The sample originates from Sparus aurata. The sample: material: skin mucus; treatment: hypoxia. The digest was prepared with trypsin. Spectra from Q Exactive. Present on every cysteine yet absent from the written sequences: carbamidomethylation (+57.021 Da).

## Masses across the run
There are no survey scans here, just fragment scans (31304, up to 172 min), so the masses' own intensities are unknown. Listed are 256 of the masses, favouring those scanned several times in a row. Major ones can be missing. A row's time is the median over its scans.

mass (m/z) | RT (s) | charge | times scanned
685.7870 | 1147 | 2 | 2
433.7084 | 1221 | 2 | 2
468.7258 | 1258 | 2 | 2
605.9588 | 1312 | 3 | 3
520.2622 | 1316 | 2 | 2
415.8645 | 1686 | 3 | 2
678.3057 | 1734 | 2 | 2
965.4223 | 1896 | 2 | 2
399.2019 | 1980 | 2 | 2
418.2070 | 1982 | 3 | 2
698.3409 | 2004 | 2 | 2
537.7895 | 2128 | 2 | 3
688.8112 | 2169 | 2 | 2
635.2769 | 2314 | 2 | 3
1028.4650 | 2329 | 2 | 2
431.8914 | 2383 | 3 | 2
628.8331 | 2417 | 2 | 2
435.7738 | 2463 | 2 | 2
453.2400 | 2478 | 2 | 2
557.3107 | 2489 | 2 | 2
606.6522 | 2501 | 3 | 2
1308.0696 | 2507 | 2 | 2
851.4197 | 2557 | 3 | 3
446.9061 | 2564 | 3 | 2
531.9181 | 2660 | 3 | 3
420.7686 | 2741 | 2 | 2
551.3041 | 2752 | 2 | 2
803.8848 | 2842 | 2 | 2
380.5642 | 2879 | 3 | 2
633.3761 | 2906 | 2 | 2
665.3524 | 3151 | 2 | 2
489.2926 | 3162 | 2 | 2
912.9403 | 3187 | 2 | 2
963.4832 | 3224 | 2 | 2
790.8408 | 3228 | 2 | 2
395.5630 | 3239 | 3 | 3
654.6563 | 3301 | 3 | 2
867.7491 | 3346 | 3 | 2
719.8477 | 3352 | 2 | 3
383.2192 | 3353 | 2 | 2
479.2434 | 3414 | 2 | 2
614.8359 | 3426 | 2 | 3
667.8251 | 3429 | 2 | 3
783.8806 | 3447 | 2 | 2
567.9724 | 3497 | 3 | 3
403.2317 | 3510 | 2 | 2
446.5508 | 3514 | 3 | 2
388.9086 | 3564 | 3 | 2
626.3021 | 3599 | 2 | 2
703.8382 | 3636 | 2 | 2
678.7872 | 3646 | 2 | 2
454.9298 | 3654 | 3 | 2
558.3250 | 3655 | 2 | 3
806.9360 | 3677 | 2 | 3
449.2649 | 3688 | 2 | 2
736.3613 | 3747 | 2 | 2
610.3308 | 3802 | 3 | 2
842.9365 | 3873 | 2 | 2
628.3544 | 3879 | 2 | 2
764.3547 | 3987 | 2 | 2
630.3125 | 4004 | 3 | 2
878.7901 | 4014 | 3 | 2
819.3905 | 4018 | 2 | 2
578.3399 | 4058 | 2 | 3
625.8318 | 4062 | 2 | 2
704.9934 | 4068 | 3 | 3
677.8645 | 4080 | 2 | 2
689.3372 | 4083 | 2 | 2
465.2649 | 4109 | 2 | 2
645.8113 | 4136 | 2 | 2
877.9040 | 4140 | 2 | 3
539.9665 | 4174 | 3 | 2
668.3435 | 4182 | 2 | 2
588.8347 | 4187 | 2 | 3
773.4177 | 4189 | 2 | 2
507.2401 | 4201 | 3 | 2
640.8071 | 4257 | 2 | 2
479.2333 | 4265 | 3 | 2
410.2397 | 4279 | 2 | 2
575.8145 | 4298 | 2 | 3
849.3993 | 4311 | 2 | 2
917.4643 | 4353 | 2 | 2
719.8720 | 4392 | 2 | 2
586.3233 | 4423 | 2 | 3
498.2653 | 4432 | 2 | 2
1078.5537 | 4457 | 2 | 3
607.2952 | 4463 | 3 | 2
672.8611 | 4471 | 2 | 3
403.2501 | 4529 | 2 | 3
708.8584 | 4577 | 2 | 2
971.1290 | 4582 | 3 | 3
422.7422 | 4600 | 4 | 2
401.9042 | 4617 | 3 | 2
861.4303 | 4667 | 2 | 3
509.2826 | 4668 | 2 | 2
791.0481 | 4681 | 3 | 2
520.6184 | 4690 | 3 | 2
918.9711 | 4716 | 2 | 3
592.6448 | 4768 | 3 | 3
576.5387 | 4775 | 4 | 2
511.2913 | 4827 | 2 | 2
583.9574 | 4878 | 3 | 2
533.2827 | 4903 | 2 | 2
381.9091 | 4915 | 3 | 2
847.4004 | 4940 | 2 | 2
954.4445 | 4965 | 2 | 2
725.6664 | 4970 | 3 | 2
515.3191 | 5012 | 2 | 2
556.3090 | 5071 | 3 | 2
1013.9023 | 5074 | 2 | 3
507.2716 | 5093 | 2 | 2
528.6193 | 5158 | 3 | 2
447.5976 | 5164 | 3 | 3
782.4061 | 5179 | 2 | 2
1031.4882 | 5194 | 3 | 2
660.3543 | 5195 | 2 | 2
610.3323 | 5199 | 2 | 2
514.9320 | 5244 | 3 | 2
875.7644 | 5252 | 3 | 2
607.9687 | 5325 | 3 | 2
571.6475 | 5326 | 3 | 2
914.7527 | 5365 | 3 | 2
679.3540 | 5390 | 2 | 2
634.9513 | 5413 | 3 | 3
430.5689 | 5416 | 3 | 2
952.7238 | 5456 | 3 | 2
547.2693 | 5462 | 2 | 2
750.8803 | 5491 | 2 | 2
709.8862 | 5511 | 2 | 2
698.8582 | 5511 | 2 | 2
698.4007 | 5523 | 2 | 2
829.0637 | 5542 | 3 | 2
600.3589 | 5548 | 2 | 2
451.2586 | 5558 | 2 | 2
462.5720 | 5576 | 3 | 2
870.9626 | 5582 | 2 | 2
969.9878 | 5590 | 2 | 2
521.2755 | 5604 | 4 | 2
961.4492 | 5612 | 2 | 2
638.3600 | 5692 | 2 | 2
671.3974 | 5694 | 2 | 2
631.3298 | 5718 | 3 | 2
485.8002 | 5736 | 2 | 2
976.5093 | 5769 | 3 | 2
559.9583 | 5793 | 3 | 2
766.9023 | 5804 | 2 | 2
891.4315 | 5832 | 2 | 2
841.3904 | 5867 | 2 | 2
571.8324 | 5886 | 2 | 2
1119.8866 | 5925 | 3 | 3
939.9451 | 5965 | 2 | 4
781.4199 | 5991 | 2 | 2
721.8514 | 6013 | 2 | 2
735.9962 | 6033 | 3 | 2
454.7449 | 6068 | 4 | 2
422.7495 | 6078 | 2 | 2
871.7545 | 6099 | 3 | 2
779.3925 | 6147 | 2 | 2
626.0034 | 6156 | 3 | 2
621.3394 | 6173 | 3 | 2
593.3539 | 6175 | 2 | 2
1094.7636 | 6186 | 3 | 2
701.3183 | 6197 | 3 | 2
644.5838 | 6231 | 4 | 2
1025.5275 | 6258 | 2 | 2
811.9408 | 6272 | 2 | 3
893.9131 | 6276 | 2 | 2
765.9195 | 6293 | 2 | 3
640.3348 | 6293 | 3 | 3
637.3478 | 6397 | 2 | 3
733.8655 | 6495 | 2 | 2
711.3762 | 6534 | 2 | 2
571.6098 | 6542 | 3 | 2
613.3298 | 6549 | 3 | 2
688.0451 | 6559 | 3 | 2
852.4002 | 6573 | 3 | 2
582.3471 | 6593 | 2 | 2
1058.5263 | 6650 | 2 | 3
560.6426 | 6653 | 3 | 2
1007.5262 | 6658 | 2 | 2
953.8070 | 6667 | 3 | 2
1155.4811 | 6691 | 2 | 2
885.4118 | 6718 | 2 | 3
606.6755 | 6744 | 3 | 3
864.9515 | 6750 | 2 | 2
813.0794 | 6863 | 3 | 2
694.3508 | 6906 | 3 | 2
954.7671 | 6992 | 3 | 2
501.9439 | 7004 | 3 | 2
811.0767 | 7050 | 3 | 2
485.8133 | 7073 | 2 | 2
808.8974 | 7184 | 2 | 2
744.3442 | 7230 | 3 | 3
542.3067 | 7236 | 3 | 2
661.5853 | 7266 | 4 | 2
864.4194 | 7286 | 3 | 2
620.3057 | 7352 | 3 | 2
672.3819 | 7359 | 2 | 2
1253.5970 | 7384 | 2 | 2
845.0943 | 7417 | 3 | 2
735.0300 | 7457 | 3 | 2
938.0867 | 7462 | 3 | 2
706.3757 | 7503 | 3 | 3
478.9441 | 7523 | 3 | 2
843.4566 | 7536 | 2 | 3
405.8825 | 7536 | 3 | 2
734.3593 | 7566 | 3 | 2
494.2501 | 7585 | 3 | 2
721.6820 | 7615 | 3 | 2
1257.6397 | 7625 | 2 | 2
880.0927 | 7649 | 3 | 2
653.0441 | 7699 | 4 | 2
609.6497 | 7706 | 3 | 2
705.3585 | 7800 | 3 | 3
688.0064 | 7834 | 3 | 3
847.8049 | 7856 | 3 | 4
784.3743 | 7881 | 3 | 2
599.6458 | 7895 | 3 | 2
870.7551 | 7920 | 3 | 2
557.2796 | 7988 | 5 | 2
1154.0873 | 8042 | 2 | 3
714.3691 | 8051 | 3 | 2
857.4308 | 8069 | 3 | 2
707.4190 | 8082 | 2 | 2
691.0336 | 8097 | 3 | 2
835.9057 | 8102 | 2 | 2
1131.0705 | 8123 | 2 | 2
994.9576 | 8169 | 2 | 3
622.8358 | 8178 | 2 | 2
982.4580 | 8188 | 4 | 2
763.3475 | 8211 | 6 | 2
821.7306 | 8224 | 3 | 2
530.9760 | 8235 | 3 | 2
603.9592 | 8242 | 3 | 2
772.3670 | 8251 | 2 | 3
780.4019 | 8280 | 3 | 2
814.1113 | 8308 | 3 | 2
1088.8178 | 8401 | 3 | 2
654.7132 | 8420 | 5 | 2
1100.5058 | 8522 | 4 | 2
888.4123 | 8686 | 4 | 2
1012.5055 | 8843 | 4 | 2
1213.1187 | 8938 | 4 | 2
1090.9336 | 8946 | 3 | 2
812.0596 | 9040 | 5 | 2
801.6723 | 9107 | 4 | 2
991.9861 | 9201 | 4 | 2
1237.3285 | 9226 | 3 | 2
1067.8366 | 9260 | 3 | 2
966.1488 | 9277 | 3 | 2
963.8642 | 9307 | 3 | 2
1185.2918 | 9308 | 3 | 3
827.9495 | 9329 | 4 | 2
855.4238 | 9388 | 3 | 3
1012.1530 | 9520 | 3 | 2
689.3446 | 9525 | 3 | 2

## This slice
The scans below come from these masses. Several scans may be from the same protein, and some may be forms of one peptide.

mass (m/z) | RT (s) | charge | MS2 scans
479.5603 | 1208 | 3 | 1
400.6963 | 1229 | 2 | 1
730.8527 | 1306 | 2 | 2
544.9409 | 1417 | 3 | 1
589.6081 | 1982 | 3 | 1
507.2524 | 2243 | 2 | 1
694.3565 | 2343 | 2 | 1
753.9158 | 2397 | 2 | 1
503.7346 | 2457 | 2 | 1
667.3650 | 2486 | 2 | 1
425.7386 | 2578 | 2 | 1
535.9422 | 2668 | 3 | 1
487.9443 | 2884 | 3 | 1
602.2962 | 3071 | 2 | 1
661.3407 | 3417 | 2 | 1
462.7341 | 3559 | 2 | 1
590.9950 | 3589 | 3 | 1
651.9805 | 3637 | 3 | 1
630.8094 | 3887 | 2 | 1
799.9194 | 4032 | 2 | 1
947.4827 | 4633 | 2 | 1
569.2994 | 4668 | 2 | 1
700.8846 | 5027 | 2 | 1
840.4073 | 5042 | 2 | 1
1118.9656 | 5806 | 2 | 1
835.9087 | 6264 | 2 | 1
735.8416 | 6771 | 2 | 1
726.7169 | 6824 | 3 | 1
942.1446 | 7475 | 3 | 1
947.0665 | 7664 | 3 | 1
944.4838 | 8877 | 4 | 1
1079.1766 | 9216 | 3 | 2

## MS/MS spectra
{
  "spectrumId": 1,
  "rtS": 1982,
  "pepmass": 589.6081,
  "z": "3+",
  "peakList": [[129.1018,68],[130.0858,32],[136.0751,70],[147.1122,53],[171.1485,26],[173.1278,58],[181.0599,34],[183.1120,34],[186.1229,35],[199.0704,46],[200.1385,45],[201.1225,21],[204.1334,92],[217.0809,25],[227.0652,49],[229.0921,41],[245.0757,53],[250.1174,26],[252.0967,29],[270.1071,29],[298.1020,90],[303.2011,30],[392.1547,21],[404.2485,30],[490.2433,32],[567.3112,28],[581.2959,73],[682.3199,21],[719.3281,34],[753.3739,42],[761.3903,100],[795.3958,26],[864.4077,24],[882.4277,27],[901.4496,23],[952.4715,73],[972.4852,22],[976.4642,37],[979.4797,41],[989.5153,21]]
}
Fragment assignments:
y_1: 147.1122
y_2: 204.1334
y_3: 303.2011
y_4: 404.2485
y_5: 567.3112
y_7: 761.3903
y_9: 989.5153
b_2: 245.0757
y_1-H2O: 129.1018
y_1-NH3: 130.0858
y_2-H2O: 186.1229
y_8-NH3: 901.4496
y_9-NH3: 972.4852
y_12-NH3^2: 682.3199
b_2-H2O: 227.0652
b_3-H2O: 298.1020
a_2: 217.0809
int(TV-CO): 173.1278
int(TV-H2O): 183.1120
int(TV): 201.1225
int(NN): 229.0921
int(NNY): 392.1547
imm Y: 136.0751
Candidate peptides:
1. EDAANNYAR[Deamidated]GHYTVGK, fairly confident
From: Tubulin alpha chain (LOC115577038, A0A671YW87)

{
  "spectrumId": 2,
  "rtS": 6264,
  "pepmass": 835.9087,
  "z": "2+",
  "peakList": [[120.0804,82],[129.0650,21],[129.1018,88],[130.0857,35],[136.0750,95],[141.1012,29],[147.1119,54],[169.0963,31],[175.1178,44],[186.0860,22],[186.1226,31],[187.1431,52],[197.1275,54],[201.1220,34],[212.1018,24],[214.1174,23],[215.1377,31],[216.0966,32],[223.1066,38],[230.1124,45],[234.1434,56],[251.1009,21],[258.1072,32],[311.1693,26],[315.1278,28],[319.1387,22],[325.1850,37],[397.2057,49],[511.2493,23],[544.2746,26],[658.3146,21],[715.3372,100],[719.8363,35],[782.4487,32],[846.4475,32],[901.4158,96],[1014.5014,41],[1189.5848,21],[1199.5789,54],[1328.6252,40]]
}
Fragment assignments:
y_1: 147.1119
y_2: 234.1434
y_3: 397.2057
y_4: 544.2746
y_5: 658.3146
y_6: 715.3372
y_7: 901.4158
y_8: 1014.5014
y_10: 1199.5789
y_11: 1328.6252
b_2: 215.1377
y_1-H2O: 129.1018
y_1-NH3: 130.0857
y_12-H2O^2: 719.8363
b_2-H2O: 197.1275
b_3-H2O: 325.1850
b_5-H2O: 511.2493
a_2: 187.1431
int(GQ): 186.0860
int(TQ-H2O): 212.1018
int(YS-CO): 223.1066
int(TQ): 230.1124
int(YS): 251.1009
int(QE): 258.1072
int(QEG): 315.1278
int(GNF): 319.1387
imm F: 120.0804
imm Y: 136.0750
Candidate peptides:
1. LTQEGQIWGNFYSK, confident
From: Angiotensin-converting enzyme (ACE2, A0A671WQS0)

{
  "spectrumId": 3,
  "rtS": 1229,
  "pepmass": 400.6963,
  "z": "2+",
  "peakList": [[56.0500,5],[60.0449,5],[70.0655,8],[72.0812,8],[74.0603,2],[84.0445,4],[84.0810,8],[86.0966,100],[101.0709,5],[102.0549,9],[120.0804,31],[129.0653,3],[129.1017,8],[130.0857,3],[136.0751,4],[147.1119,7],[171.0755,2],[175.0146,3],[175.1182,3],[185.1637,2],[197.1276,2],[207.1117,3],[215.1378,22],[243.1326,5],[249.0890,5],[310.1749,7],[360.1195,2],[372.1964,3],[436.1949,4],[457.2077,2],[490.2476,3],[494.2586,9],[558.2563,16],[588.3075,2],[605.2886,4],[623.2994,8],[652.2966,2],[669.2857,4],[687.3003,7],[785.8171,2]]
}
Fragment assignments: -
Candidate peptides: unknown

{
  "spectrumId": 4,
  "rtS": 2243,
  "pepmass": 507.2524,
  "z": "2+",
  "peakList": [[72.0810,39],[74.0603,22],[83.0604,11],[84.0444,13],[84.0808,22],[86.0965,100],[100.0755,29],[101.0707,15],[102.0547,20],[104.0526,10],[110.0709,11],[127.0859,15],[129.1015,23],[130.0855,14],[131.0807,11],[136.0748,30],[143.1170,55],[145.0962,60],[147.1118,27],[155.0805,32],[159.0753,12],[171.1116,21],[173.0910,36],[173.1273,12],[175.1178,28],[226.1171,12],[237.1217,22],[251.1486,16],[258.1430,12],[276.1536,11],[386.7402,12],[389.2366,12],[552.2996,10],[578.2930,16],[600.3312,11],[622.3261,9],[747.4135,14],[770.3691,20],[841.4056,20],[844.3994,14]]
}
Fragment assignments:
y_1: 147.1118
y_2: 276.1536
y_3: 389.2366
y_4: 552.2996
y_6: 770.3691
y_7: 841.4056
b_2: 173.0910
y_1-H2O: 129.1015
y_1-NH3: 130.0855
y_2-H2O: 258.1430
b_2-H2O: 155.0805
b_3-H2O: 226.1171
a_2: 145.0962
int(AS-CO): 131.0807
int(AS): 159.0753
imm T: 74.0603
imm E-H2O: 84.0444
imm K-NH3: 84.0808
imm L/I: 86.0965
imm E: 102.0547
imm M: 104.0526
imm Y: 136.0748
Candidate peptides:
1. ATASMYLEK, confident
From: Envoplakin-like (LOC115575925, A0A671U1Y1)

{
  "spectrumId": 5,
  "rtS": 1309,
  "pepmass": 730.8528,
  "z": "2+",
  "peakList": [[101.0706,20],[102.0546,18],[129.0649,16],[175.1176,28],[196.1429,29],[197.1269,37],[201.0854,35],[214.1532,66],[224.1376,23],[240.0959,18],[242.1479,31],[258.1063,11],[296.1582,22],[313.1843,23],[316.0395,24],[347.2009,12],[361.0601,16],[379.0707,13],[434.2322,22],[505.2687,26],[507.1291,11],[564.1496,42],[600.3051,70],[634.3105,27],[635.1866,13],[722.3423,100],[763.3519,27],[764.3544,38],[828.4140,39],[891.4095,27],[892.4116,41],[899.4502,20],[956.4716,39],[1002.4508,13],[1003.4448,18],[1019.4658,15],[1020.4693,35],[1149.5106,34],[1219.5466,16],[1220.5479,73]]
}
Fragment assignments:
y_1: 175.1176
y_3: 347.2009
y_4: 434.2322
y_5: 505.2687
y_6: 634.3105
y_7: 763.3519
y_8: 891.4095
y_9: 1019.4658
y_11: 1219.5466
b_2: 242.1479
b_3: 313.1843
b_2-H2O: 224.1376
b_3-NH3: 296.1582
a_1: 101.0706
a_2: 214.1532
int(AE): 201.0854
int(EQ-H2O): 240.0959
int(EQ): 258.1063
imm E: 102.0546
Candidate peptides:
1. QLAEQQEEASTAR, confident
From: Ribosome binding protein 1a (RRBP1, A0A671YV38)

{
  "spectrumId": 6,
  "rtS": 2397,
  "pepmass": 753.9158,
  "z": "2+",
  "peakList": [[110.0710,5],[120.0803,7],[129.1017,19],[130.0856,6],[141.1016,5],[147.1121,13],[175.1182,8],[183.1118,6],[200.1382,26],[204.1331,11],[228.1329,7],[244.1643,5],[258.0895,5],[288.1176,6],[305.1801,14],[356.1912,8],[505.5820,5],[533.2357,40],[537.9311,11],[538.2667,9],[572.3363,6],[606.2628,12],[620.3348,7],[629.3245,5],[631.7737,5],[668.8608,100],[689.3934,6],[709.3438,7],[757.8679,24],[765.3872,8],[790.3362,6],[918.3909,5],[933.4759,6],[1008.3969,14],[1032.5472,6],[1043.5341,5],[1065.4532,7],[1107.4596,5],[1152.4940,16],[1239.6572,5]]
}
Fragment assignments:
y_1: 147.1121
y_2: 204.1331
y_3: 305.1801
y_6: 572.3363
y_11: 1043.5341
y_13: 1239.6572
y_13^2: 620.3348
y_14^2: 668.8608
b_11: 1032.5472
y_1-H2O: 129.1017
y_1-NH3: 130.0856
Candidate peptides:
1. AVPPVGSQQAPAVTGK, confident
From: Ribosome binding protein 1a (RRBP1, A0A671YV38)

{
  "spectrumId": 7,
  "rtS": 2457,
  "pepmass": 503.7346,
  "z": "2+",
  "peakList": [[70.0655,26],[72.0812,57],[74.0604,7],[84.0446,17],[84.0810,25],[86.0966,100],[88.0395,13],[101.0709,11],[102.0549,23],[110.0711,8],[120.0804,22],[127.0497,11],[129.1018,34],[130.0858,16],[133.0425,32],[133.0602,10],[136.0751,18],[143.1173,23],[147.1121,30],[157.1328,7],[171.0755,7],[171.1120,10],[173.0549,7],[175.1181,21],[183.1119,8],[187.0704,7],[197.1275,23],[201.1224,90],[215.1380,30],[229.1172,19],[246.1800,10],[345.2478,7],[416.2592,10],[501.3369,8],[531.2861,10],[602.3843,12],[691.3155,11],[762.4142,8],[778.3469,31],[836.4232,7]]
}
Fragment assignments:
y_1: 175.1181
y_3: 416.2592
y_4: 531.2861
y_5: 691.3155
y_6: 778.3469
b_2: 229.1172
a_1: 88.0395
a_2: 201.1224
imm Q-NH3: 84.0446
imm L/I: 86.0966
imm Q: 101.0709
imm C(cam): 133.0425
Candidate peptides:
1. DLSCDLQR, confident
From: Envoplakin-like (LOC115575925, A0A671U1Y1)
Apparently also in the isolation window: ELCTGVVVK/2 at m/z 502.78, with y_1 147.1121, y_2 246.1800, y_3 345.2478, y_5 501.3369, y_6 602.3843, y_7 762.4142

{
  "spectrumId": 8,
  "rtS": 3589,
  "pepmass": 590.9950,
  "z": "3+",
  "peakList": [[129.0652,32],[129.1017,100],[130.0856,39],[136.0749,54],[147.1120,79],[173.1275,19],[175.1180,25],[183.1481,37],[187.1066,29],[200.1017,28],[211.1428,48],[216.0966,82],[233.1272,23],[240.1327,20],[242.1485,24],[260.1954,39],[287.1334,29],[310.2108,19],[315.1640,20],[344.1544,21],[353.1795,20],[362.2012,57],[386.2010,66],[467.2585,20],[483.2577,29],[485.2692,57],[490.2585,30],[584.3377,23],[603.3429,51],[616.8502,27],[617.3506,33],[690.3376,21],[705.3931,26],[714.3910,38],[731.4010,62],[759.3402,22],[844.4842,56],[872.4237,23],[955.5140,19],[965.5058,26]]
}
Fragment assignments:
y_1: 147.1120
y_3: 362.2012
y_4: 490.2585
y_5: 603.3429
y_6: 731.4010
y_7: 844.4842
b_2: 187.1066
b_3: 315.1640
b_4: 386.2010
b_5: 485.2692
b_6: 584.3377
y_1-H2O: 129.1017
y_1-NH3: 130.0856
y_8-NH3: 955.5140
b_5-H2O: 467.2585
int(QA): 200.1017
int(SQ): 216.0966
int(QL): 242.1485
int(SQA): 287.1334
int(SQQ): 344.1544
Candidate peptides:
1. VSQAVVSQQLQLQSQK, confident
From: Envoplakin-like (LOC115575925, A0A671U1Y1)

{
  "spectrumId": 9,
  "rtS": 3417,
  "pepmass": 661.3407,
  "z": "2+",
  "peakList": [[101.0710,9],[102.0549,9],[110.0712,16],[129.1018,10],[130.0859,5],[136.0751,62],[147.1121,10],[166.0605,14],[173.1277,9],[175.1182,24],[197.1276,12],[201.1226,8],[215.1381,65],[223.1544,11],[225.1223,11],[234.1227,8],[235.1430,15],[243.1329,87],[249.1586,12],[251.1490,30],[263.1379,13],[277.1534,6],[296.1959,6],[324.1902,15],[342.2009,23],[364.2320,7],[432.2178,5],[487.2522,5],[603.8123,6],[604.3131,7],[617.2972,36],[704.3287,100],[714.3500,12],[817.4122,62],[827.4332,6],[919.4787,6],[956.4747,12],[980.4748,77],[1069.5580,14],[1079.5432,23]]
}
Fragment assignments:
y_1: 175.1182
y_3: 432.2178
y_5: 617.2972
y_6: 704.3287
y_7: 817.4122
y_8: 980.4748
y_9: 1079.5432
b_2: 243.1329
b_3: 342.2009
b_2-H2O: 225.1223
b_3-H2O: 324.1902
b_4-H2O: 487.2522
a_1: 102.0549
a_2: 215.1381
int(LS-CO): 173.1277
int(LS): 201.1226
int(VY-CO): 235.1430
int(YL-CO): 249.1586
int(VY): 263.1379
int(YL): 277.1534
imm Q: 101.0710
imm Y: 136.0751
Candidate peptides:
1. ELVYLSGQQER, confident
From: Envoplakin-like (LOC115575925, A0A671U1Y1)

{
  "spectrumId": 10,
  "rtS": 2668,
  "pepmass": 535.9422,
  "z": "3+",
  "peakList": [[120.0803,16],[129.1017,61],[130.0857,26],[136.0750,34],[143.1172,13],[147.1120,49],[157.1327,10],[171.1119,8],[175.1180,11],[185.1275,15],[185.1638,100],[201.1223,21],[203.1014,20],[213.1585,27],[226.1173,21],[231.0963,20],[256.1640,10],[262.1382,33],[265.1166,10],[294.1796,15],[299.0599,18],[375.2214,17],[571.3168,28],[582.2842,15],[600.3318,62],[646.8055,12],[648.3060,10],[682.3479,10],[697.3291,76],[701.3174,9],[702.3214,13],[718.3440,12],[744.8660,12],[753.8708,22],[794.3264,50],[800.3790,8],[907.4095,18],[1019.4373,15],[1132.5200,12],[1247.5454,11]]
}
Fragment assignments:
y_1: 147.1120
y_2: 262.1382
y_3: 375.2214
y_5: 600.3318
y_9^2: 582.2842
y_10^2: 646.8055
y_11^2: 697.3291
y_12^2: 753.8708
b_2: 213.1585
y_1-H2O: 129.1017
y_1-NH3: 130.0857
y_12-H2O^2: 744.8660
a_2: 185.1638
int(TE-CO): 203.1014
int(PQ): 226.1173
int(TE): 231.0963
imm Y: 136.0750
Candidate peptides:
1. VLTEYERDPQLDK, confident
From: Envoplakin-like (LOC115575925, A0A671U1Y1)

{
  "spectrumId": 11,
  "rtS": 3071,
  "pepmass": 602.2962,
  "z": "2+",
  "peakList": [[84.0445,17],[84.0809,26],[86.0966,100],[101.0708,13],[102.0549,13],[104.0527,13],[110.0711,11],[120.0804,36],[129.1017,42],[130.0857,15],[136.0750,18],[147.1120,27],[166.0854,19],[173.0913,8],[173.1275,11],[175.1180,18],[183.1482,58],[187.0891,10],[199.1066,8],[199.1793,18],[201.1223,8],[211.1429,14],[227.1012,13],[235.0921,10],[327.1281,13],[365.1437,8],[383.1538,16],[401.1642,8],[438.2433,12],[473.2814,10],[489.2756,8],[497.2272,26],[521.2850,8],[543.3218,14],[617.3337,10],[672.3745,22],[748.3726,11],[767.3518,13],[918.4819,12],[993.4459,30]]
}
Fragment assignments:
y_1: 175.1180
y_4: 473.2814
y_6: 672.3745
b_4: 401.1642
b_4-H2O: 383.1538
a_1: 84.0445
imm Q: 101.0708
imm M: 104.0527
Candidate peptides:
1. [Gln->pyro-Glu]-QTSTMAQAVQR, leaning
From: Envoplakin-like (LOC115575925, A0A671U1Y1), if the peptide is right

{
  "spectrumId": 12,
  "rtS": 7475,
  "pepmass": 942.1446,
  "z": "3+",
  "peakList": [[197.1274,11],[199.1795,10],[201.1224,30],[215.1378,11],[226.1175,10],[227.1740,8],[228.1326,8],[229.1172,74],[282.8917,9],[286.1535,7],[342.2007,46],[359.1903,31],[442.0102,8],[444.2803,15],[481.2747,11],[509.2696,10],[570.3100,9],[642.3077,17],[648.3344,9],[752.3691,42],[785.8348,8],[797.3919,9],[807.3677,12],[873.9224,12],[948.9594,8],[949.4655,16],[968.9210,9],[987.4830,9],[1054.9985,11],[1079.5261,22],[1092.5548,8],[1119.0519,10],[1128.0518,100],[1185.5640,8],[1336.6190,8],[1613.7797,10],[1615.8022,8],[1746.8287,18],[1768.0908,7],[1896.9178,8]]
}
Fragment assignments:
y_3: 359.1903
y_6: 642.3077
y_16: 1746.8287
y_16^2: 873.9224
y_19^2: 987.4830
y_21^2: 1079.5261
y_22^2: 1128.0518
y_23^2: 1185.5640
b_2: 229.1172
b_3: 342.2007
b_5: 570.3100
y_22-H2O^2: 1119.0519
a_2: 201.1224
int(VP): 197.1274
int(IL-CO): 199.1795
int(IL): 227.1740
int(GAV): 228.1326
int(PPSGAV): 509.2696
Candidate peptides:
1. VEILDPPSGAVPGDRVTFQGFPGEPDK, fairly confident
From: Aminoacyl tRNA synthetase complex interacting multifunctional protein 1a (AIMP1, A0A671WZG6)

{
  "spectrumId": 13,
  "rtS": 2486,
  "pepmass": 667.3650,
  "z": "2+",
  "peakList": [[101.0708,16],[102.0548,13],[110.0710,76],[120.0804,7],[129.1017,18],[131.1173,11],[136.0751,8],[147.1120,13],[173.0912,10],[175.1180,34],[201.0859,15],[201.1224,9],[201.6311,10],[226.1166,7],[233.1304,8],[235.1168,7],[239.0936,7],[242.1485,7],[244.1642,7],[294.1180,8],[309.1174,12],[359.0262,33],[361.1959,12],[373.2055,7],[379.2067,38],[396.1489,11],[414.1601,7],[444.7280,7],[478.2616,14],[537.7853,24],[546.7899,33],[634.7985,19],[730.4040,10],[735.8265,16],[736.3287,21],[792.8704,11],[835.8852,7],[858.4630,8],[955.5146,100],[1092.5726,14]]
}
Fragment assignments:
y_1: 175.1180
y_6: 730.4040
y_7: 858.4630
y_8: 955.5146
y_8^2: 478.2616
y_9: 1092.5726
y_9^2: 546.7899
b_2: 242.1485
b_3: 379.2067
y_9-H2O^2: 537.7853
b_3-H2O: 361.1959
int(PQ): 226.1166
int(HP): 235.1168
imm Q: 101.0708
imm E: 102.0548
imm H: 110.0710
Candidate peptides:
1. LQHPQALEIER, confident
From: Envoplakin-like (LOC115575925, A0A671U1Y1)

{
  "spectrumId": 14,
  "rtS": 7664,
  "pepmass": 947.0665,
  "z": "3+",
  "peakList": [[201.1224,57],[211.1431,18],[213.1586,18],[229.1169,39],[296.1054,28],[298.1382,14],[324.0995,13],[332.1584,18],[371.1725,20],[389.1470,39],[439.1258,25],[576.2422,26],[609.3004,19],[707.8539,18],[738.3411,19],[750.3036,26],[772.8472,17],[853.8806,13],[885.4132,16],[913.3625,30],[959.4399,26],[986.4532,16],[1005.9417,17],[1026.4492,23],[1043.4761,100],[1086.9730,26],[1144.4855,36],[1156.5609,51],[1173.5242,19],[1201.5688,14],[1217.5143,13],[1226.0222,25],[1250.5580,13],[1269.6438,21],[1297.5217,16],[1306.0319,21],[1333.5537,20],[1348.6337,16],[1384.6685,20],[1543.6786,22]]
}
Fragment assignments:
y_5: 609.3004
y_6: 738.3411
y_7: 885.4132
y_8: 986.4532
y_9: 1043.4761
y_10: 1156.5609
y_11: 1269.6438
y_12: 1384.6685
y_19^2: 1086.9730
y_20^2: 1144.4855
y_21^2: 1226.0222
y_22^2: 1306.0319
b_2: 229.1169
b_3: 389.1470
y_9-NH3: 1026.4492
y_21-NH3^2: 1217.5143
y_22-NH3^2: 1297.5217
a_2: 201.1224
int(CY-CO): 296.1054
int(CY): 324.0995
int(CYD): 439.1258
Candidate peptides:
1. VECYDYDNDGSHDLIGTFETTMTR, confident
From: Copine-3 (CPNE3, A0A671Z1F3)

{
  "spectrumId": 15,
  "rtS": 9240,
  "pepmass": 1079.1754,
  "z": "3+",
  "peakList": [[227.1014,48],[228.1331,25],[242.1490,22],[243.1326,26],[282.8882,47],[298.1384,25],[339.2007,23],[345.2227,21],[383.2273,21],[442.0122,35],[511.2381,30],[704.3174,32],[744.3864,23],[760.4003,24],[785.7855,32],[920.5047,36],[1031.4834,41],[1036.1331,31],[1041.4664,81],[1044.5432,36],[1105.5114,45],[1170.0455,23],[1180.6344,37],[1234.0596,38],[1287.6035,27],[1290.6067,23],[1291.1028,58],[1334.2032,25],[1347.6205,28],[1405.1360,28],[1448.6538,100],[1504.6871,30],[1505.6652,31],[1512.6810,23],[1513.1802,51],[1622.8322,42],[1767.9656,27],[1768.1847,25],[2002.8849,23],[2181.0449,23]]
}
Fragment assignments: -
Candidate peptides: no reliable match

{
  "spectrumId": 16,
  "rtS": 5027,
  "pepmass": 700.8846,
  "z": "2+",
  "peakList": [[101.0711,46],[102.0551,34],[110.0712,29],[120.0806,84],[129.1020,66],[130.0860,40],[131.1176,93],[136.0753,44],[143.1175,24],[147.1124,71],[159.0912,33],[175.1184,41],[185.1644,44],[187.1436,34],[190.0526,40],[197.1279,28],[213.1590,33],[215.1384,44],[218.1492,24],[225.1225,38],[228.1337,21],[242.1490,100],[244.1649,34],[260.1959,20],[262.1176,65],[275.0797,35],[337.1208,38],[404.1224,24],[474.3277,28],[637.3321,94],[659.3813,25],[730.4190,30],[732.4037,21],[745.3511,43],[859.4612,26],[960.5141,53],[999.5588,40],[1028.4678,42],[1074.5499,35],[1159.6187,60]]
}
Fragment assignments:
y_1: 147.1124
y_2: 260.1959
y_4: 474.3277
y_8: 960.5141
y_10: 1159.6187
b_2: 242.1490
y_1-H2O: 129.1020
y_1-NH3: 130.0860
b_2-NH3: 225.1225
imm Q: 101.0711
imm E: 102.0551
Candidate peptides:
1. LQAQEDEITLLK, fairly confident
From: EMAP like 3 (EML3, A0A671X4D2)

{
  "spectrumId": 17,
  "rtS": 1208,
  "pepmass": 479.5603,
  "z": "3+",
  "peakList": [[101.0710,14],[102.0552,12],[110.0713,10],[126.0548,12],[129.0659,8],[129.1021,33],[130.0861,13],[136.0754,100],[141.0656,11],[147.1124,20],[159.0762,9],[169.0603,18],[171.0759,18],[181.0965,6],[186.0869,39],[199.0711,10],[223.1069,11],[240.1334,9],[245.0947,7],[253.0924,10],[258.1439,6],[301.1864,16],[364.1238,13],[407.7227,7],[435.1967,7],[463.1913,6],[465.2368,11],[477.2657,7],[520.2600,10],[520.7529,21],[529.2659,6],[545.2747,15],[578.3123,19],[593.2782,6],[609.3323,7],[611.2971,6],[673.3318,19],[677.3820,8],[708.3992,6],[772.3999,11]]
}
Fragment assignments:
y_1: 147.1124
y_4: 477.2657
y_5: 578.3123
y_6: 677.3820
y_7^2: 407.7227
y_8^2: 465.2368
y_9^2: 529.2659
y_1-H2O: 129.1021
y_1-NH3: 130.0861
y_2-NH3: 258.1439
y_9-H2O^2: 520.2600
y_9-NH3^2: 520.7529
b_2-H2O: 199.0711
a_1: 102.0552
int(DH): 253.0924
imm Q: 101.0710
imm H: 110.0713
imm Y: 136.0754
Candidate peptides:
1. ESYQDHVTTTQK, confident
From: Ribosome binding protein 1a (RRBP1, A0A671YV38)
Apparently also in the isolation window: GQVGAPM[Oxidation]PGK/2 at m/z 479.24, with b_2 186.0869, y_3 301.1864, y_5 545.2747, y_7 673.3318, y_8 772.3999

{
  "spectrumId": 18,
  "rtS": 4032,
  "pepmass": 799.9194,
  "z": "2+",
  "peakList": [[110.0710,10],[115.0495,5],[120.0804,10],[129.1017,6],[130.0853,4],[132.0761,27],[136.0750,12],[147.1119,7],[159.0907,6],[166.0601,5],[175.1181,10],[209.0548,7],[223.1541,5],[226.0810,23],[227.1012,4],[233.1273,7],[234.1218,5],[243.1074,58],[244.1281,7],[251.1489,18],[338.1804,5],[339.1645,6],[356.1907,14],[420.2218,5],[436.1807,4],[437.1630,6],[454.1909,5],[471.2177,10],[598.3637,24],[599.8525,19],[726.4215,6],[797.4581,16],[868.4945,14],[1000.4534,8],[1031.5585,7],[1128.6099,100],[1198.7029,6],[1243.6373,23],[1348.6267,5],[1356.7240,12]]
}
Fragment assignments:
y_1: 175.1181
y_5: 598.3637
y_6: 726.4215
y_7: 797.4581
y_8: 868.4945
y_9: 1031.5585
y_10: 1128.6099
y_11: 1243.6373
y_12: 1356.7240
b_2: 243.1074
b_3: 356.1907
b_4: 471.2177
b_2-NH3: 226.0810
b_3-H2O: 338.1804
b_3-NH3: 339.1645
b_4-NH3: 454.1909
imm Y: 136.0750
Candidate peptides:
1. NQLDPYAAQPQVVR, confident
From: Catenin delta 1 (CTNND1, A0A671YXH2)

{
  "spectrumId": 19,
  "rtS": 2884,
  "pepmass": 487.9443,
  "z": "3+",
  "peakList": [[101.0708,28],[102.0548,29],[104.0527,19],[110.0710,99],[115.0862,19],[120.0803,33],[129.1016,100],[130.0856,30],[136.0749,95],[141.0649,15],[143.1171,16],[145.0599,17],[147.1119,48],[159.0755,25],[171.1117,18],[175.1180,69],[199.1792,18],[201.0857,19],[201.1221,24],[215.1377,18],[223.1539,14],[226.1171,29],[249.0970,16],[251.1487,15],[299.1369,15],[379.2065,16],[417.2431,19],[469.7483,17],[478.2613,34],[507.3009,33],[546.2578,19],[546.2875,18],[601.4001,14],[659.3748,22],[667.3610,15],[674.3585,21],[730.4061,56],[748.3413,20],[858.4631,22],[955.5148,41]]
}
Against scan 13, this peptide measures about 128.10 Da heavier. Shared peaks include that scan's y_1, y_6, y_7, y_8 and y_8^2. Shifted by that mass: that scan's b_3 to 507.3009 (b_4 here).
Fragment assignments:
y_1: 175.1180
y_3: 417.2431
y_4: 546.2875
y_5: 659.3748
y_6: 730.4061
y_7: 858.4631
y_8: 955.5148
y_8^2: 478.2613
y_11^2: 667.3610
b_4: 507.3009
y_8-NH3^2: 469.7483
int(LQH): 379.2065
imm Q: 101.0708
imm E: 102.0548
imm H: 110.0710
Candidate peptides:
1. KLQHPQALEIER, confident
From: Envoplakin-like (LOC115575925, A0A671U1Y1)

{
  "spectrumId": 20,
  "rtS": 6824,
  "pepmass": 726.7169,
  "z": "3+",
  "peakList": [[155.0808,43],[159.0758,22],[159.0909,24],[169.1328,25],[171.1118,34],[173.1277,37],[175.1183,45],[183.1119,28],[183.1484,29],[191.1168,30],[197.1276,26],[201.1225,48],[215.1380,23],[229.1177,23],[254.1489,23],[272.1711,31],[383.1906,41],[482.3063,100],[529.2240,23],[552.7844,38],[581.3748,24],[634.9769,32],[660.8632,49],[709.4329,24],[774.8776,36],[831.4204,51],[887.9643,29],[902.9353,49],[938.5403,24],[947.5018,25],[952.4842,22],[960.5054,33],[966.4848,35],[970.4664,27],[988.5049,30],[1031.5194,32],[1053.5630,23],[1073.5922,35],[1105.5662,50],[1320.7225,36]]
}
Fragment assignments:
y_1: 175.1183
y_2: 272.1711
y_4: 482.3063
y_5: 581.3748
y_6: 709.4329
y_8: 938.5403
y_9: 1053.5630
y_12: 1320.7225
y_12^2: 660.8632
b_5-H2O: 529.2240
int(PGLD): 383.1906
Candidate peptides:
1. STQTEPTLPGLDTQQVPLPR, fairly confident
From: EMAP like 3 (EML3, A0A671X4D2)

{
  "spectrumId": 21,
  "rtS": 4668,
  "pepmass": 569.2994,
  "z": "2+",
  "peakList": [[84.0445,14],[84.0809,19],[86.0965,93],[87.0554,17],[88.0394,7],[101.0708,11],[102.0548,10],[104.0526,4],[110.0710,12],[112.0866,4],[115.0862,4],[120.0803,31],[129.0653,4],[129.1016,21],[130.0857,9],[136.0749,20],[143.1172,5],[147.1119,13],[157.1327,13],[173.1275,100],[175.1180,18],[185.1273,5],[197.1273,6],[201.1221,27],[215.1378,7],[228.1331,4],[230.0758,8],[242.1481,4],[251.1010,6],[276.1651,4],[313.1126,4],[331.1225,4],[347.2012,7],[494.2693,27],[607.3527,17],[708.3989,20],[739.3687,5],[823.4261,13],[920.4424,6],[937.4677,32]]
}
Fragment assignments:
y_1: 175.1180
y_2: 276.1651
y_3: 347.2012
y_4: 494.2693
y_5: 607.3527
y_6: 708.3989
y_7: 823.4261
y_8: 937.4677
b_2: 201.1221
y_8-NH3: 920.4424
a_2: 173.1275
int(TI-H2O): 197.1273
int(TI): 215.1378
int(LN): 228.1331
int(ND): 230.0758
int(NDT-H2O): 313.1126
int(NDT): 331.1225
imm L/I: 86.0965
imm N: 87.0554
imm D: 88.0394
imm R-NH3: 112.0866
imm F: 120.0803
Candidate peptides:
1. SLNDTIFATR, confident
From: Envoplakin-like (LOC115575925, A0A671U1Y1)

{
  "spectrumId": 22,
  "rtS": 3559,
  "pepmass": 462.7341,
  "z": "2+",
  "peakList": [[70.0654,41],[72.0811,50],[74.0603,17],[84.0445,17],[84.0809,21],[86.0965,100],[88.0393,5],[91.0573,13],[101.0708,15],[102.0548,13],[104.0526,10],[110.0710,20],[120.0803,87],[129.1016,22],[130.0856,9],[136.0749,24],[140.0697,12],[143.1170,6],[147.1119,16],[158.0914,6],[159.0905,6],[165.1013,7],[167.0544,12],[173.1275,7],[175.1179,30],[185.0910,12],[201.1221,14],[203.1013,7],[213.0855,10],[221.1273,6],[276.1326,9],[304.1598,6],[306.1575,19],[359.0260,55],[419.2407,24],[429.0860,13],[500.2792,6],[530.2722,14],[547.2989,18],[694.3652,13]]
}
Fragment assignments:
y_1: 175.1179
y_2: 306.1575
y_3: 419.2407
y_4: 547.2989
y_5: 694.3652
y_1-NH3: 158.0914
y_4-NH3: 530.2722
b_2-H2O: 213.0855
a_1: 102.0548
a_2: 203.1013
int(FQ): 276.1326
imm T: 74.0603
imm E-H2O: 84.0445
imm L/I: 86.0965
imm Q: 101.0708
imm M: 104.0526
imm F: 120.0803
Candidate peptides:
1. ETFQIMR, fairly confident
From: EMAP like 3 (EML3, A0A671X4D2)

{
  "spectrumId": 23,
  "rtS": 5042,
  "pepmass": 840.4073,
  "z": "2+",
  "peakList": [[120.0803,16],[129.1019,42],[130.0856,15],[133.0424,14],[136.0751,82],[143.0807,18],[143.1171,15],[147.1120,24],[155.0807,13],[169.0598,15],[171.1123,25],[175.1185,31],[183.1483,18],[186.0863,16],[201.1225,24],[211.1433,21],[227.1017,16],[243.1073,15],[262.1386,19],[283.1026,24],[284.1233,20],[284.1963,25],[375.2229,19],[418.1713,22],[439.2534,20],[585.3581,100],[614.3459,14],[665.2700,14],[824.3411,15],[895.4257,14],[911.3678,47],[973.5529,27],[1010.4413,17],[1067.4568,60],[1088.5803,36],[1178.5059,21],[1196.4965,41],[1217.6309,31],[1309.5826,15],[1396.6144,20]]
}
Fragment assignments:
y_1: 147.1120
y_2: 262.1386
y_3: 375.2229
y_5: 585.3581
y_9: 973.5529
y_10: 1088.5803
y_11: 1217.6309
b_2: 186.0863
b_3: 243.1073
y_1-H2O: 129.1019
y_1-NH3: 130.0856
b_2-NH3: 169.0598
b_4-NH3: 283.1026
int(LP-CO): 183.1483
int(LP): 211.1433
int(PLID): 439.2534
imm Y: 136.0751
Candidate peptides:
1. ANGGYEDSSTLPLIDK, confident
From: Catenin delta 1 (CTNND1, A0A671YXH2)

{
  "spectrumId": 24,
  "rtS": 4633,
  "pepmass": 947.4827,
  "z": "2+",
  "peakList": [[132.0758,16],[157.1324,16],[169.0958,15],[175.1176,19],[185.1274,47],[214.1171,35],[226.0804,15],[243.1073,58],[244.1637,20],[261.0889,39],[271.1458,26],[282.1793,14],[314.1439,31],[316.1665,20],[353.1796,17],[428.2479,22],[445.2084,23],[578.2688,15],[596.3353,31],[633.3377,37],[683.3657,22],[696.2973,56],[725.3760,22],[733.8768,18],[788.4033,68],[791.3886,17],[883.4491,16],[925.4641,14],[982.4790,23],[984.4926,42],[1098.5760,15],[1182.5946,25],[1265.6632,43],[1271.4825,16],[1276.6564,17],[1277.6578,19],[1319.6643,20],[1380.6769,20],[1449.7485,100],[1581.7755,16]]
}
Fragment assignments:
y_2: 244.1637
y_4: 428.2479
y_6: 596.3353
y_7: 683.3657
y_9: 883.4491
y_10: 984.4926
y_13: 1265.6632
y_13^2: 633.3377
y_15: 1449.7485
y_15^2: 725.3760
b_2: 185.1274
b_3: 316.1665
b_4: 445.2084
a_2: 157.1324
int(PA): 169.0958
int(ME): 261.0889
int(PAL): 282.1793
int(PSPA): 353.1796
Candidate peptides:
1. IAMEPSPALTEASPAPSPK, confident
From: Ribosome binding protein 1a (RRBP1, A0A671YV38)

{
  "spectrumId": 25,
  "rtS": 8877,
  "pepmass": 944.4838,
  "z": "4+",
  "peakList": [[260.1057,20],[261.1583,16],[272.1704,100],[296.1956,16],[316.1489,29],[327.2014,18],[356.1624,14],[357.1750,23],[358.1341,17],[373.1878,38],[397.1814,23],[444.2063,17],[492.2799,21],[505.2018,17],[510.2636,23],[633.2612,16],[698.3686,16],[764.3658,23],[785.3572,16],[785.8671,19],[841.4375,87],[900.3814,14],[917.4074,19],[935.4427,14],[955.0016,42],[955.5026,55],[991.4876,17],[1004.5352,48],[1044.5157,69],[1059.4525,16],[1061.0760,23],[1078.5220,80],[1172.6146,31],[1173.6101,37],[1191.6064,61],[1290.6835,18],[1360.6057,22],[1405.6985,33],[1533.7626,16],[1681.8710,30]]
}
Fragment assignments:
y_9: 1044.5157
y_10: 1172.6146
y_15: 1681.8710
y_15^2: 841.4375
y_17^2: 955.0016
y_18^2: 1004.5352
y_19^2: 1061.0760
b_3: 358.1341
b_4: 505.2018
b_5: 633.2612
b_8: 917.4074
b_12: 1360.6057
b_8-NH3: 900.3814
b_25-H2O^2: 1405.6985
int(SLD): 316.1489
int(LVN): 327.2014
int(VEQ): 357.1750
int(PNNA): 397.1814
int(QSLD): 444.2063
int(PNNAI): 510.2636
y_17^2 iso1: 955.5026
y_10 iso1: 1173.6101
Candidate peptides:
1. NQDFQNGLQSLDFFLVNLPNNAIKPTDDVEQIK, fairly confident
From: Envoplakin-like (LOC115575925, A0A671U1Y1)

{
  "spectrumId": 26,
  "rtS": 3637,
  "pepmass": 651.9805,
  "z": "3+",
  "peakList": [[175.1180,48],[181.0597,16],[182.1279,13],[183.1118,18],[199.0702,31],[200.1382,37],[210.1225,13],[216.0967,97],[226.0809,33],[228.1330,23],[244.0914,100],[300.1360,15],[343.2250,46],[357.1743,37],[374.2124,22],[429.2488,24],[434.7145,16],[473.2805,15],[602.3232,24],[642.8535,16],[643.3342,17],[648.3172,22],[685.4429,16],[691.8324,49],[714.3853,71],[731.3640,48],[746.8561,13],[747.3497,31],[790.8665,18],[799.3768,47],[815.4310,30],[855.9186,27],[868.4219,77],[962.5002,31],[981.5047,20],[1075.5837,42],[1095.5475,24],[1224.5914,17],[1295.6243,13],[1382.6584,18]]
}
Fragment assignments:
y_1: 175.1180
y_3: 374.2124
y_4: 473.2805
y_5: 602.3232
y_6: 731.3640
y_7: 868.4219
y_7^2: 434.7145
y_8: 981.5047
y_9: 1095.5475
y_10: 1224.5914
y_11: 1295.6243
y_11^2: 648.3172
y_12: 1382.6584
y_12^2: 691.8324
y_14^2: 799.3768
y_15^2: 855.9186
b_2: 244.0914
b_3: 357.1743
y_13-H2O^2: 746.8561
y_13-NH3^2: 747.3497
b_2-H2O: 226.0809
a_2: 216.0967
Candidate peptides:
1. NELSQSAENLHEEVAQR, confident
From: Ribosome binding protein 1a (RRBP1, A0A671YV38)
Apparently also in the isolation window: QVLFTPATQAAR/2 at m/z 651.86, with b_2 228.1330, y_7 714.3853, y_8 815.4310, y_9 962.5002, y_10 1075.5837

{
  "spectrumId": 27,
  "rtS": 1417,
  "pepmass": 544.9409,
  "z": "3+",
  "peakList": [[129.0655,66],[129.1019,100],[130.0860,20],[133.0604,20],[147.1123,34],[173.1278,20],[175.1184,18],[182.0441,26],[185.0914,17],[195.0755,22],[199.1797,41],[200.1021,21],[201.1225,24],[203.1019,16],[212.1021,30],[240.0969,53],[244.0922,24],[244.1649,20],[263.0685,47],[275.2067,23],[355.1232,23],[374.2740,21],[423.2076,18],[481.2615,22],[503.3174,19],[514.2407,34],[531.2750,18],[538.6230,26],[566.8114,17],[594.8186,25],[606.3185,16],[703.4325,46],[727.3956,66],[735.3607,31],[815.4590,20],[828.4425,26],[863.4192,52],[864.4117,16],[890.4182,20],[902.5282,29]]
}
Fragment assignments:
y_1: 147.1123
y_2: 275.2067
y_3: 374.2740
y_4: 503.3174
y_6: 703.4325
y_8: 902.5282
y_10^2: 566.8114
y_1-H2O: 129.1019
y_1-NH3: 130.0860
b_2-H2O: 240.0969
b_3-H2O: 355.1232
Candidate peptides:
1. EQDQTEAQSLEVKK, confident
From: Dynactin 3 (p22) (DCTN3, A0A671VMD5)

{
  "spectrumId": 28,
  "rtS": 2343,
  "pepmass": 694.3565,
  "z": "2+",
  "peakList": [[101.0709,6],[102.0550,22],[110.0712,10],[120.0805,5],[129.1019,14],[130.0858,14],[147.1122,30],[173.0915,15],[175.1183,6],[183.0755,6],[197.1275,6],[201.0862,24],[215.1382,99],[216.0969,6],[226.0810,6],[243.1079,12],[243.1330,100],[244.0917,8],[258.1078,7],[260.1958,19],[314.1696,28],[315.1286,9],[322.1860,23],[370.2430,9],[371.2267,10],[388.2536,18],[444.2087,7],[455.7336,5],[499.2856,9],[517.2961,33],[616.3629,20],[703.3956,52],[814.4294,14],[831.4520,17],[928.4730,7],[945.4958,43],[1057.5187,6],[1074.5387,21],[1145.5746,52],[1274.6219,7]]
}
Fragment assignments:
y_1: 147.1122
y_2: 260.1958
y_3: 388.2536
y_4: 517.2961
y_5: 616.3629
y_6: 703.3956
y_7: 831.4520
y_8: 945.4958
y_9: 1074.5387
y_10: 1145.5746
y_11: 1274.6219
b_2: 243.1330
b_3: 314.1696
y_1-H2O: 129.1019
y_1-NH3: 130.0858
y_3-H2O: 370.2430
y_3-NH3: 371.2267
y_4-H2O: 499.2856
y_7-NH3: 814.4294
y_8-NH3: 928.4730
y_9-NH3: 1057.5187
a_2: 215.1382
int(EA-CO): 173.0915
int(EA-H2O): 183.0755
int(EA): 201.0862
int(QS): 216.0969
int(EN-H2O): 226.0810
int(NQ): 243.1079
int(EN): 244.0917
int(EQ): 258.1078
int(AEN): 315.1286
int(QSVE): 444.2087
imm Q: 101.0709
imm E: 102.0550
Candidate peptides:
1. LEAENQSVEQLK, confident
From: Ribosome binding protein 1a (RRBP1, A0A671YV38)

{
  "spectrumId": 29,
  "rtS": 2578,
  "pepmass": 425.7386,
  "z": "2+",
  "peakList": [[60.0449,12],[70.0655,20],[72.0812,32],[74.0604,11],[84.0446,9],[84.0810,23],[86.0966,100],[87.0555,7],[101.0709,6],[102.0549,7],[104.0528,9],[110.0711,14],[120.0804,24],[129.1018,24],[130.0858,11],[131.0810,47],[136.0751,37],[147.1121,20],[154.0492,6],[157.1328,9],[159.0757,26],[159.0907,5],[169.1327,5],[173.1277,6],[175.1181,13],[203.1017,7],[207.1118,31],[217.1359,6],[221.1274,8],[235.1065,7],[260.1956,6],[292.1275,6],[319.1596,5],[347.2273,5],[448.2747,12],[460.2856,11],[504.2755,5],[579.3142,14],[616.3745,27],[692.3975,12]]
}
Fragment assignments:
y_1: 147.1121
y_2: 260.1956
y_3: 347.2273
y_4: 448.2747
y_5: 579.3142
y_6: 692.3975
b_2: 159.0757
y_1-H2O: 129.1018
y_1-NH3: 130.0858
a_1: 60.0449
a_2: 131.0810
imm T: 74.0604
imm K-NH3: 84.0810
imm L/I: 86.0966
imm M: 104.0528
Candidate peptides:
1. SALMTSLK, confident
From: Envoplakin-like (LOC115575925, A0A671U1Y1)

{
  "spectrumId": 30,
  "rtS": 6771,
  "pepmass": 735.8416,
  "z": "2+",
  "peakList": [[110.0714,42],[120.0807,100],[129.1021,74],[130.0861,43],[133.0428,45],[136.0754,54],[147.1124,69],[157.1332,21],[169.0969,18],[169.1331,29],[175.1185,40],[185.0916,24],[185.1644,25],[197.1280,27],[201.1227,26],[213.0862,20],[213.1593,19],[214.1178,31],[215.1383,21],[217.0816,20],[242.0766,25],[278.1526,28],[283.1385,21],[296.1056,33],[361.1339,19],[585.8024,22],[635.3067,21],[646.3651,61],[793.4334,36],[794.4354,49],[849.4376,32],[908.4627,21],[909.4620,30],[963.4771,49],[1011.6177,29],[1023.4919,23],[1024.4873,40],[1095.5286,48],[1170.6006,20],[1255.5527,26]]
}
Fragment assignments:
y_1: 147.1124
y_2: 278.1526
y_5: 635.3067
y_7: 849.4376
y_8: 963.4771
b_4: 361.1339
y_1-H2O: 129.1021
y_1-NH3: 130.0861
b_3-H2O: 242.0766
imm F: 120.0807
Candidate peptides:
1. GSDTFNTLDEIMK, confident
From: Double-strand break repair protein (MRE11, A0A671WA93)
Apparently also in the isolation window: VNCADDFPNLFR/2 at m/z 734.34, with y_1 175.1185, b_2 214.1178, y_5 646.3651, y_6 793.4334, y_7 908.4627, y_8 1023.4919

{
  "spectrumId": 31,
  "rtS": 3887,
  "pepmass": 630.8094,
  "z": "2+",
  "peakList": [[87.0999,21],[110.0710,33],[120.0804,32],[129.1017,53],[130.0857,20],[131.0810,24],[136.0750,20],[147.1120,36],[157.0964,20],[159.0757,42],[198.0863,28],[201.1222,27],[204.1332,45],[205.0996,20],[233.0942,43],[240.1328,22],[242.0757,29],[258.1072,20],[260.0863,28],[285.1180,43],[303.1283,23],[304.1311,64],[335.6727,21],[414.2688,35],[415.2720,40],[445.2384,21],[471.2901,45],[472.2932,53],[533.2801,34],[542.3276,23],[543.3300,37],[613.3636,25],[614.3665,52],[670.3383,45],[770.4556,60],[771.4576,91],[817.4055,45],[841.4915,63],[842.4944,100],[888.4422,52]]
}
Fragment assignments:
y_4: 533.2801
y_5: 670.3383
y_5^2: 335.6727
y_6: 817.4055
y_7: 888.4422
b_3: 260.0863
b_3-H2O: 242.0757
imm H: 110.0710
imm F: 120.0804
Candidate peptides:
1. GSDIAFHFNPR, confident
From: Galectin (LOC115597236, A0A671TPT3)

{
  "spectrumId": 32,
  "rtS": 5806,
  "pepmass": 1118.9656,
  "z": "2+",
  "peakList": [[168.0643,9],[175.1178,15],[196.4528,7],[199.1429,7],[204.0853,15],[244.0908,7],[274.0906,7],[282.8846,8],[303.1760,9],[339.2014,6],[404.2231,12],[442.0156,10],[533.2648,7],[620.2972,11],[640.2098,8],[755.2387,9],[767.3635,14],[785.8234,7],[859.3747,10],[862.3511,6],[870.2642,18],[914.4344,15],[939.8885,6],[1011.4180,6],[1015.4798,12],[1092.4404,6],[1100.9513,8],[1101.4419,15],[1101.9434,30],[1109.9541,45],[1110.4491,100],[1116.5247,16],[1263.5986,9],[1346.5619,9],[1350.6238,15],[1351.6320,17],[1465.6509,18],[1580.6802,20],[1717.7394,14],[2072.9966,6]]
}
Fragment assignments:
y_1: 175.1178
y_3: 303.1760
y_4: 404.2231
y_5: 533.2648
y_6: 620.2972
y_7: 767.3635
y_8: 914.4344
y_9: 1015.4798
y_10: 1116.5247
y_11: 1263.5986
y_12: 1350.6238
y_13: 1465.6509
y_14: 1580.6802
y_15: 1717.7394
y_15^2: 859.3747
y_18^2: 1011.4180
b_6-NH3: 640.2098
b_7-NH3: 755.2387
b_8-NH3: 870.2642
p-H2O^2: 1109.9541
p-NH3^2: 1110.4491
y_12 iso1: 1351.6320
Candidate peptides:
1. QSGSCHDDSFTTFFSETGAR, confident
From: a variant or close relative of Tubulin alpha chain (LOC115577038, A0A671YW87)

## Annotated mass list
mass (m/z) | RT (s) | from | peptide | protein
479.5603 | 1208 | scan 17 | ESYQDHVTTTQK | RRBP1
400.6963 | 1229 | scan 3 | unknown | -
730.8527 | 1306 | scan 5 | QLAEQQEEASTAR | RRBP1
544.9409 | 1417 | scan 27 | EQDQTEAQSLEVKK | DCTN3
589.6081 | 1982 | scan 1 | EDAANNYAR[Deamidated]GHYTVGK | Tubulin alpha chain (A0A671YW87)
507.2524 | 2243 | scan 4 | ATASMYLEK | Envoplakin-like (A0A671U1Y1)
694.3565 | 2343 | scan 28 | LEAENQSVEQLK | RRBP1
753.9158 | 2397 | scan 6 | AVPPVGSQQAPAVTGK | RRBP1
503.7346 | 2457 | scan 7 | DLSCDLQR | Envoplakin-like (A0A671U1Y1)
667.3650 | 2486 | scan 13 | LQHPQALEIER | Envoplakin-like (A0A671U1Y1)
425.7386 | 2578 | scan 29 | SALMTSLK | Envoplakin-like (A0A671U1Y1)
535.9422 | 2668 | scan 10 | VLTEYERDPQLDK | Envoplakin-like (A0A671U1Y1)
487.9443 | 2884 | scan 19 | KLQHPQALEIER | Envoplakin-like (A0A671U1Y1)
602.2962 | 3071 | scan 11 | [Gln->pyro-Glu]-QTSTMAQAVQR (uncertain) | Envoplakin-like (A0A671U1Y1), if the peptide is right
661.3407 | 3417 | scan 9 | ELVYLSGQQER | Envoplakin-like (A0A671U1Y1)
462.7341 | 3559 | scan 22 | ETFQIMR | EML3
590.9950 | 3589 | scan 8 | VSQAVVSQQLQLQSQK | Envoplakin-like (A0A671U1Y1)
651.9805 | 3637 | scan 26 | NELSQSAENLHEEVAQR | RRBP1
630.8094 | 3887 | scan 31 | GSDIAFHFNPR | Galectin (A0A671TPT3)
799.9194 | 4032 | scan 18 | NQLDPYAAQPQVVR | CTNND1
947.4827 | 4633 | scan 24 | IAMEPSPALTEASPAPSPK | RRBP1
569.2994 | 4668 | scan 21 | SLNDTIFATR | Envoplakin-like (A0A671U1Y1)
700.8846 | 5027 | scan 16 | LQAQEDEITLLK | EML3
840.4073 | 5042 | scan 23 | ANGGYEDSSTLPLIDK | CTNND1
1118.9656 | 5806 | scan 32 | QSGSCHDDSFTTFFSETGAR | a variant or close relative of Tubulin alpha chain (A0A671YW87)
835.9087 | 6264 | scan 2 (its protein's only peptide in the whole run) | LTQEGQIWGNFYSK | ACE2 (rests on one peptide)
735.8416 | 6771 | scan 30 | GSDTFNTLDEIMK | MRE11
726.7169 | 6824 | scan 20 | STQTEPTLPGLDTQQVPLPR | EML3
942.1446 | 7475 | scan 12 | VEILDPPSGAVPGDRVTFQGFPGEPDK | AIMP1
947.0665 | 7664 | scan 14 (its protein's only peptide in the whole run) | VECYDYDNDGSHDLIGTFETTMTR | CPNE3 (rests on one peptide)
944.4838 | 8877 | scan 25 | NQDFQNGLQSLDFFLVNLPNNAIKPTDDVEQIK | Envoplakin-like (A0A671U1Y1)
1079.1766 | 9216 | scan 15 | unknown | -

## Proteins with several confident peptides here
- Scans 1 and 32: 2 peptides of Tubulin alpha chain (LOC115577038, A0A671YW87) or of its close relatives.
- Scans 4, 7, 8, 9, 10, 13, 19, 21, 25 and 29: 10 peptides of Envoplakin-like (LOC115575925, A0A671U1Y1). These scans cover residues 85-96, 219-229, 469-476, 607-615, 728-760, 785-792, 876-891, 1001-1013 and 1091-1100 of its 2057 residues. Scan 11 may belong here too.
- Scans 5, 6, 17, 24, 26 and 28: 6 peptides of Ribosome binding protein 1a (RRBP1, A0A671YV38). These scans cover residues 138-156, 270-285, 373-385, 429-440, 881-892 and 974-990 of its 1092 residues.
- Scans 16, 20 and 22: 3 peptides of EMAP like 3 (EML3, A0A671X4D2). These scans cover residues 30-41, 138-157 and 606-612 of its 1003 residues.
- Scans 18 and 23: 2 peptides of Catenin delta 1 (CTNND1, A0A671YXH2). These scans cover residues 217-230 and 839-854 of its 917 residues.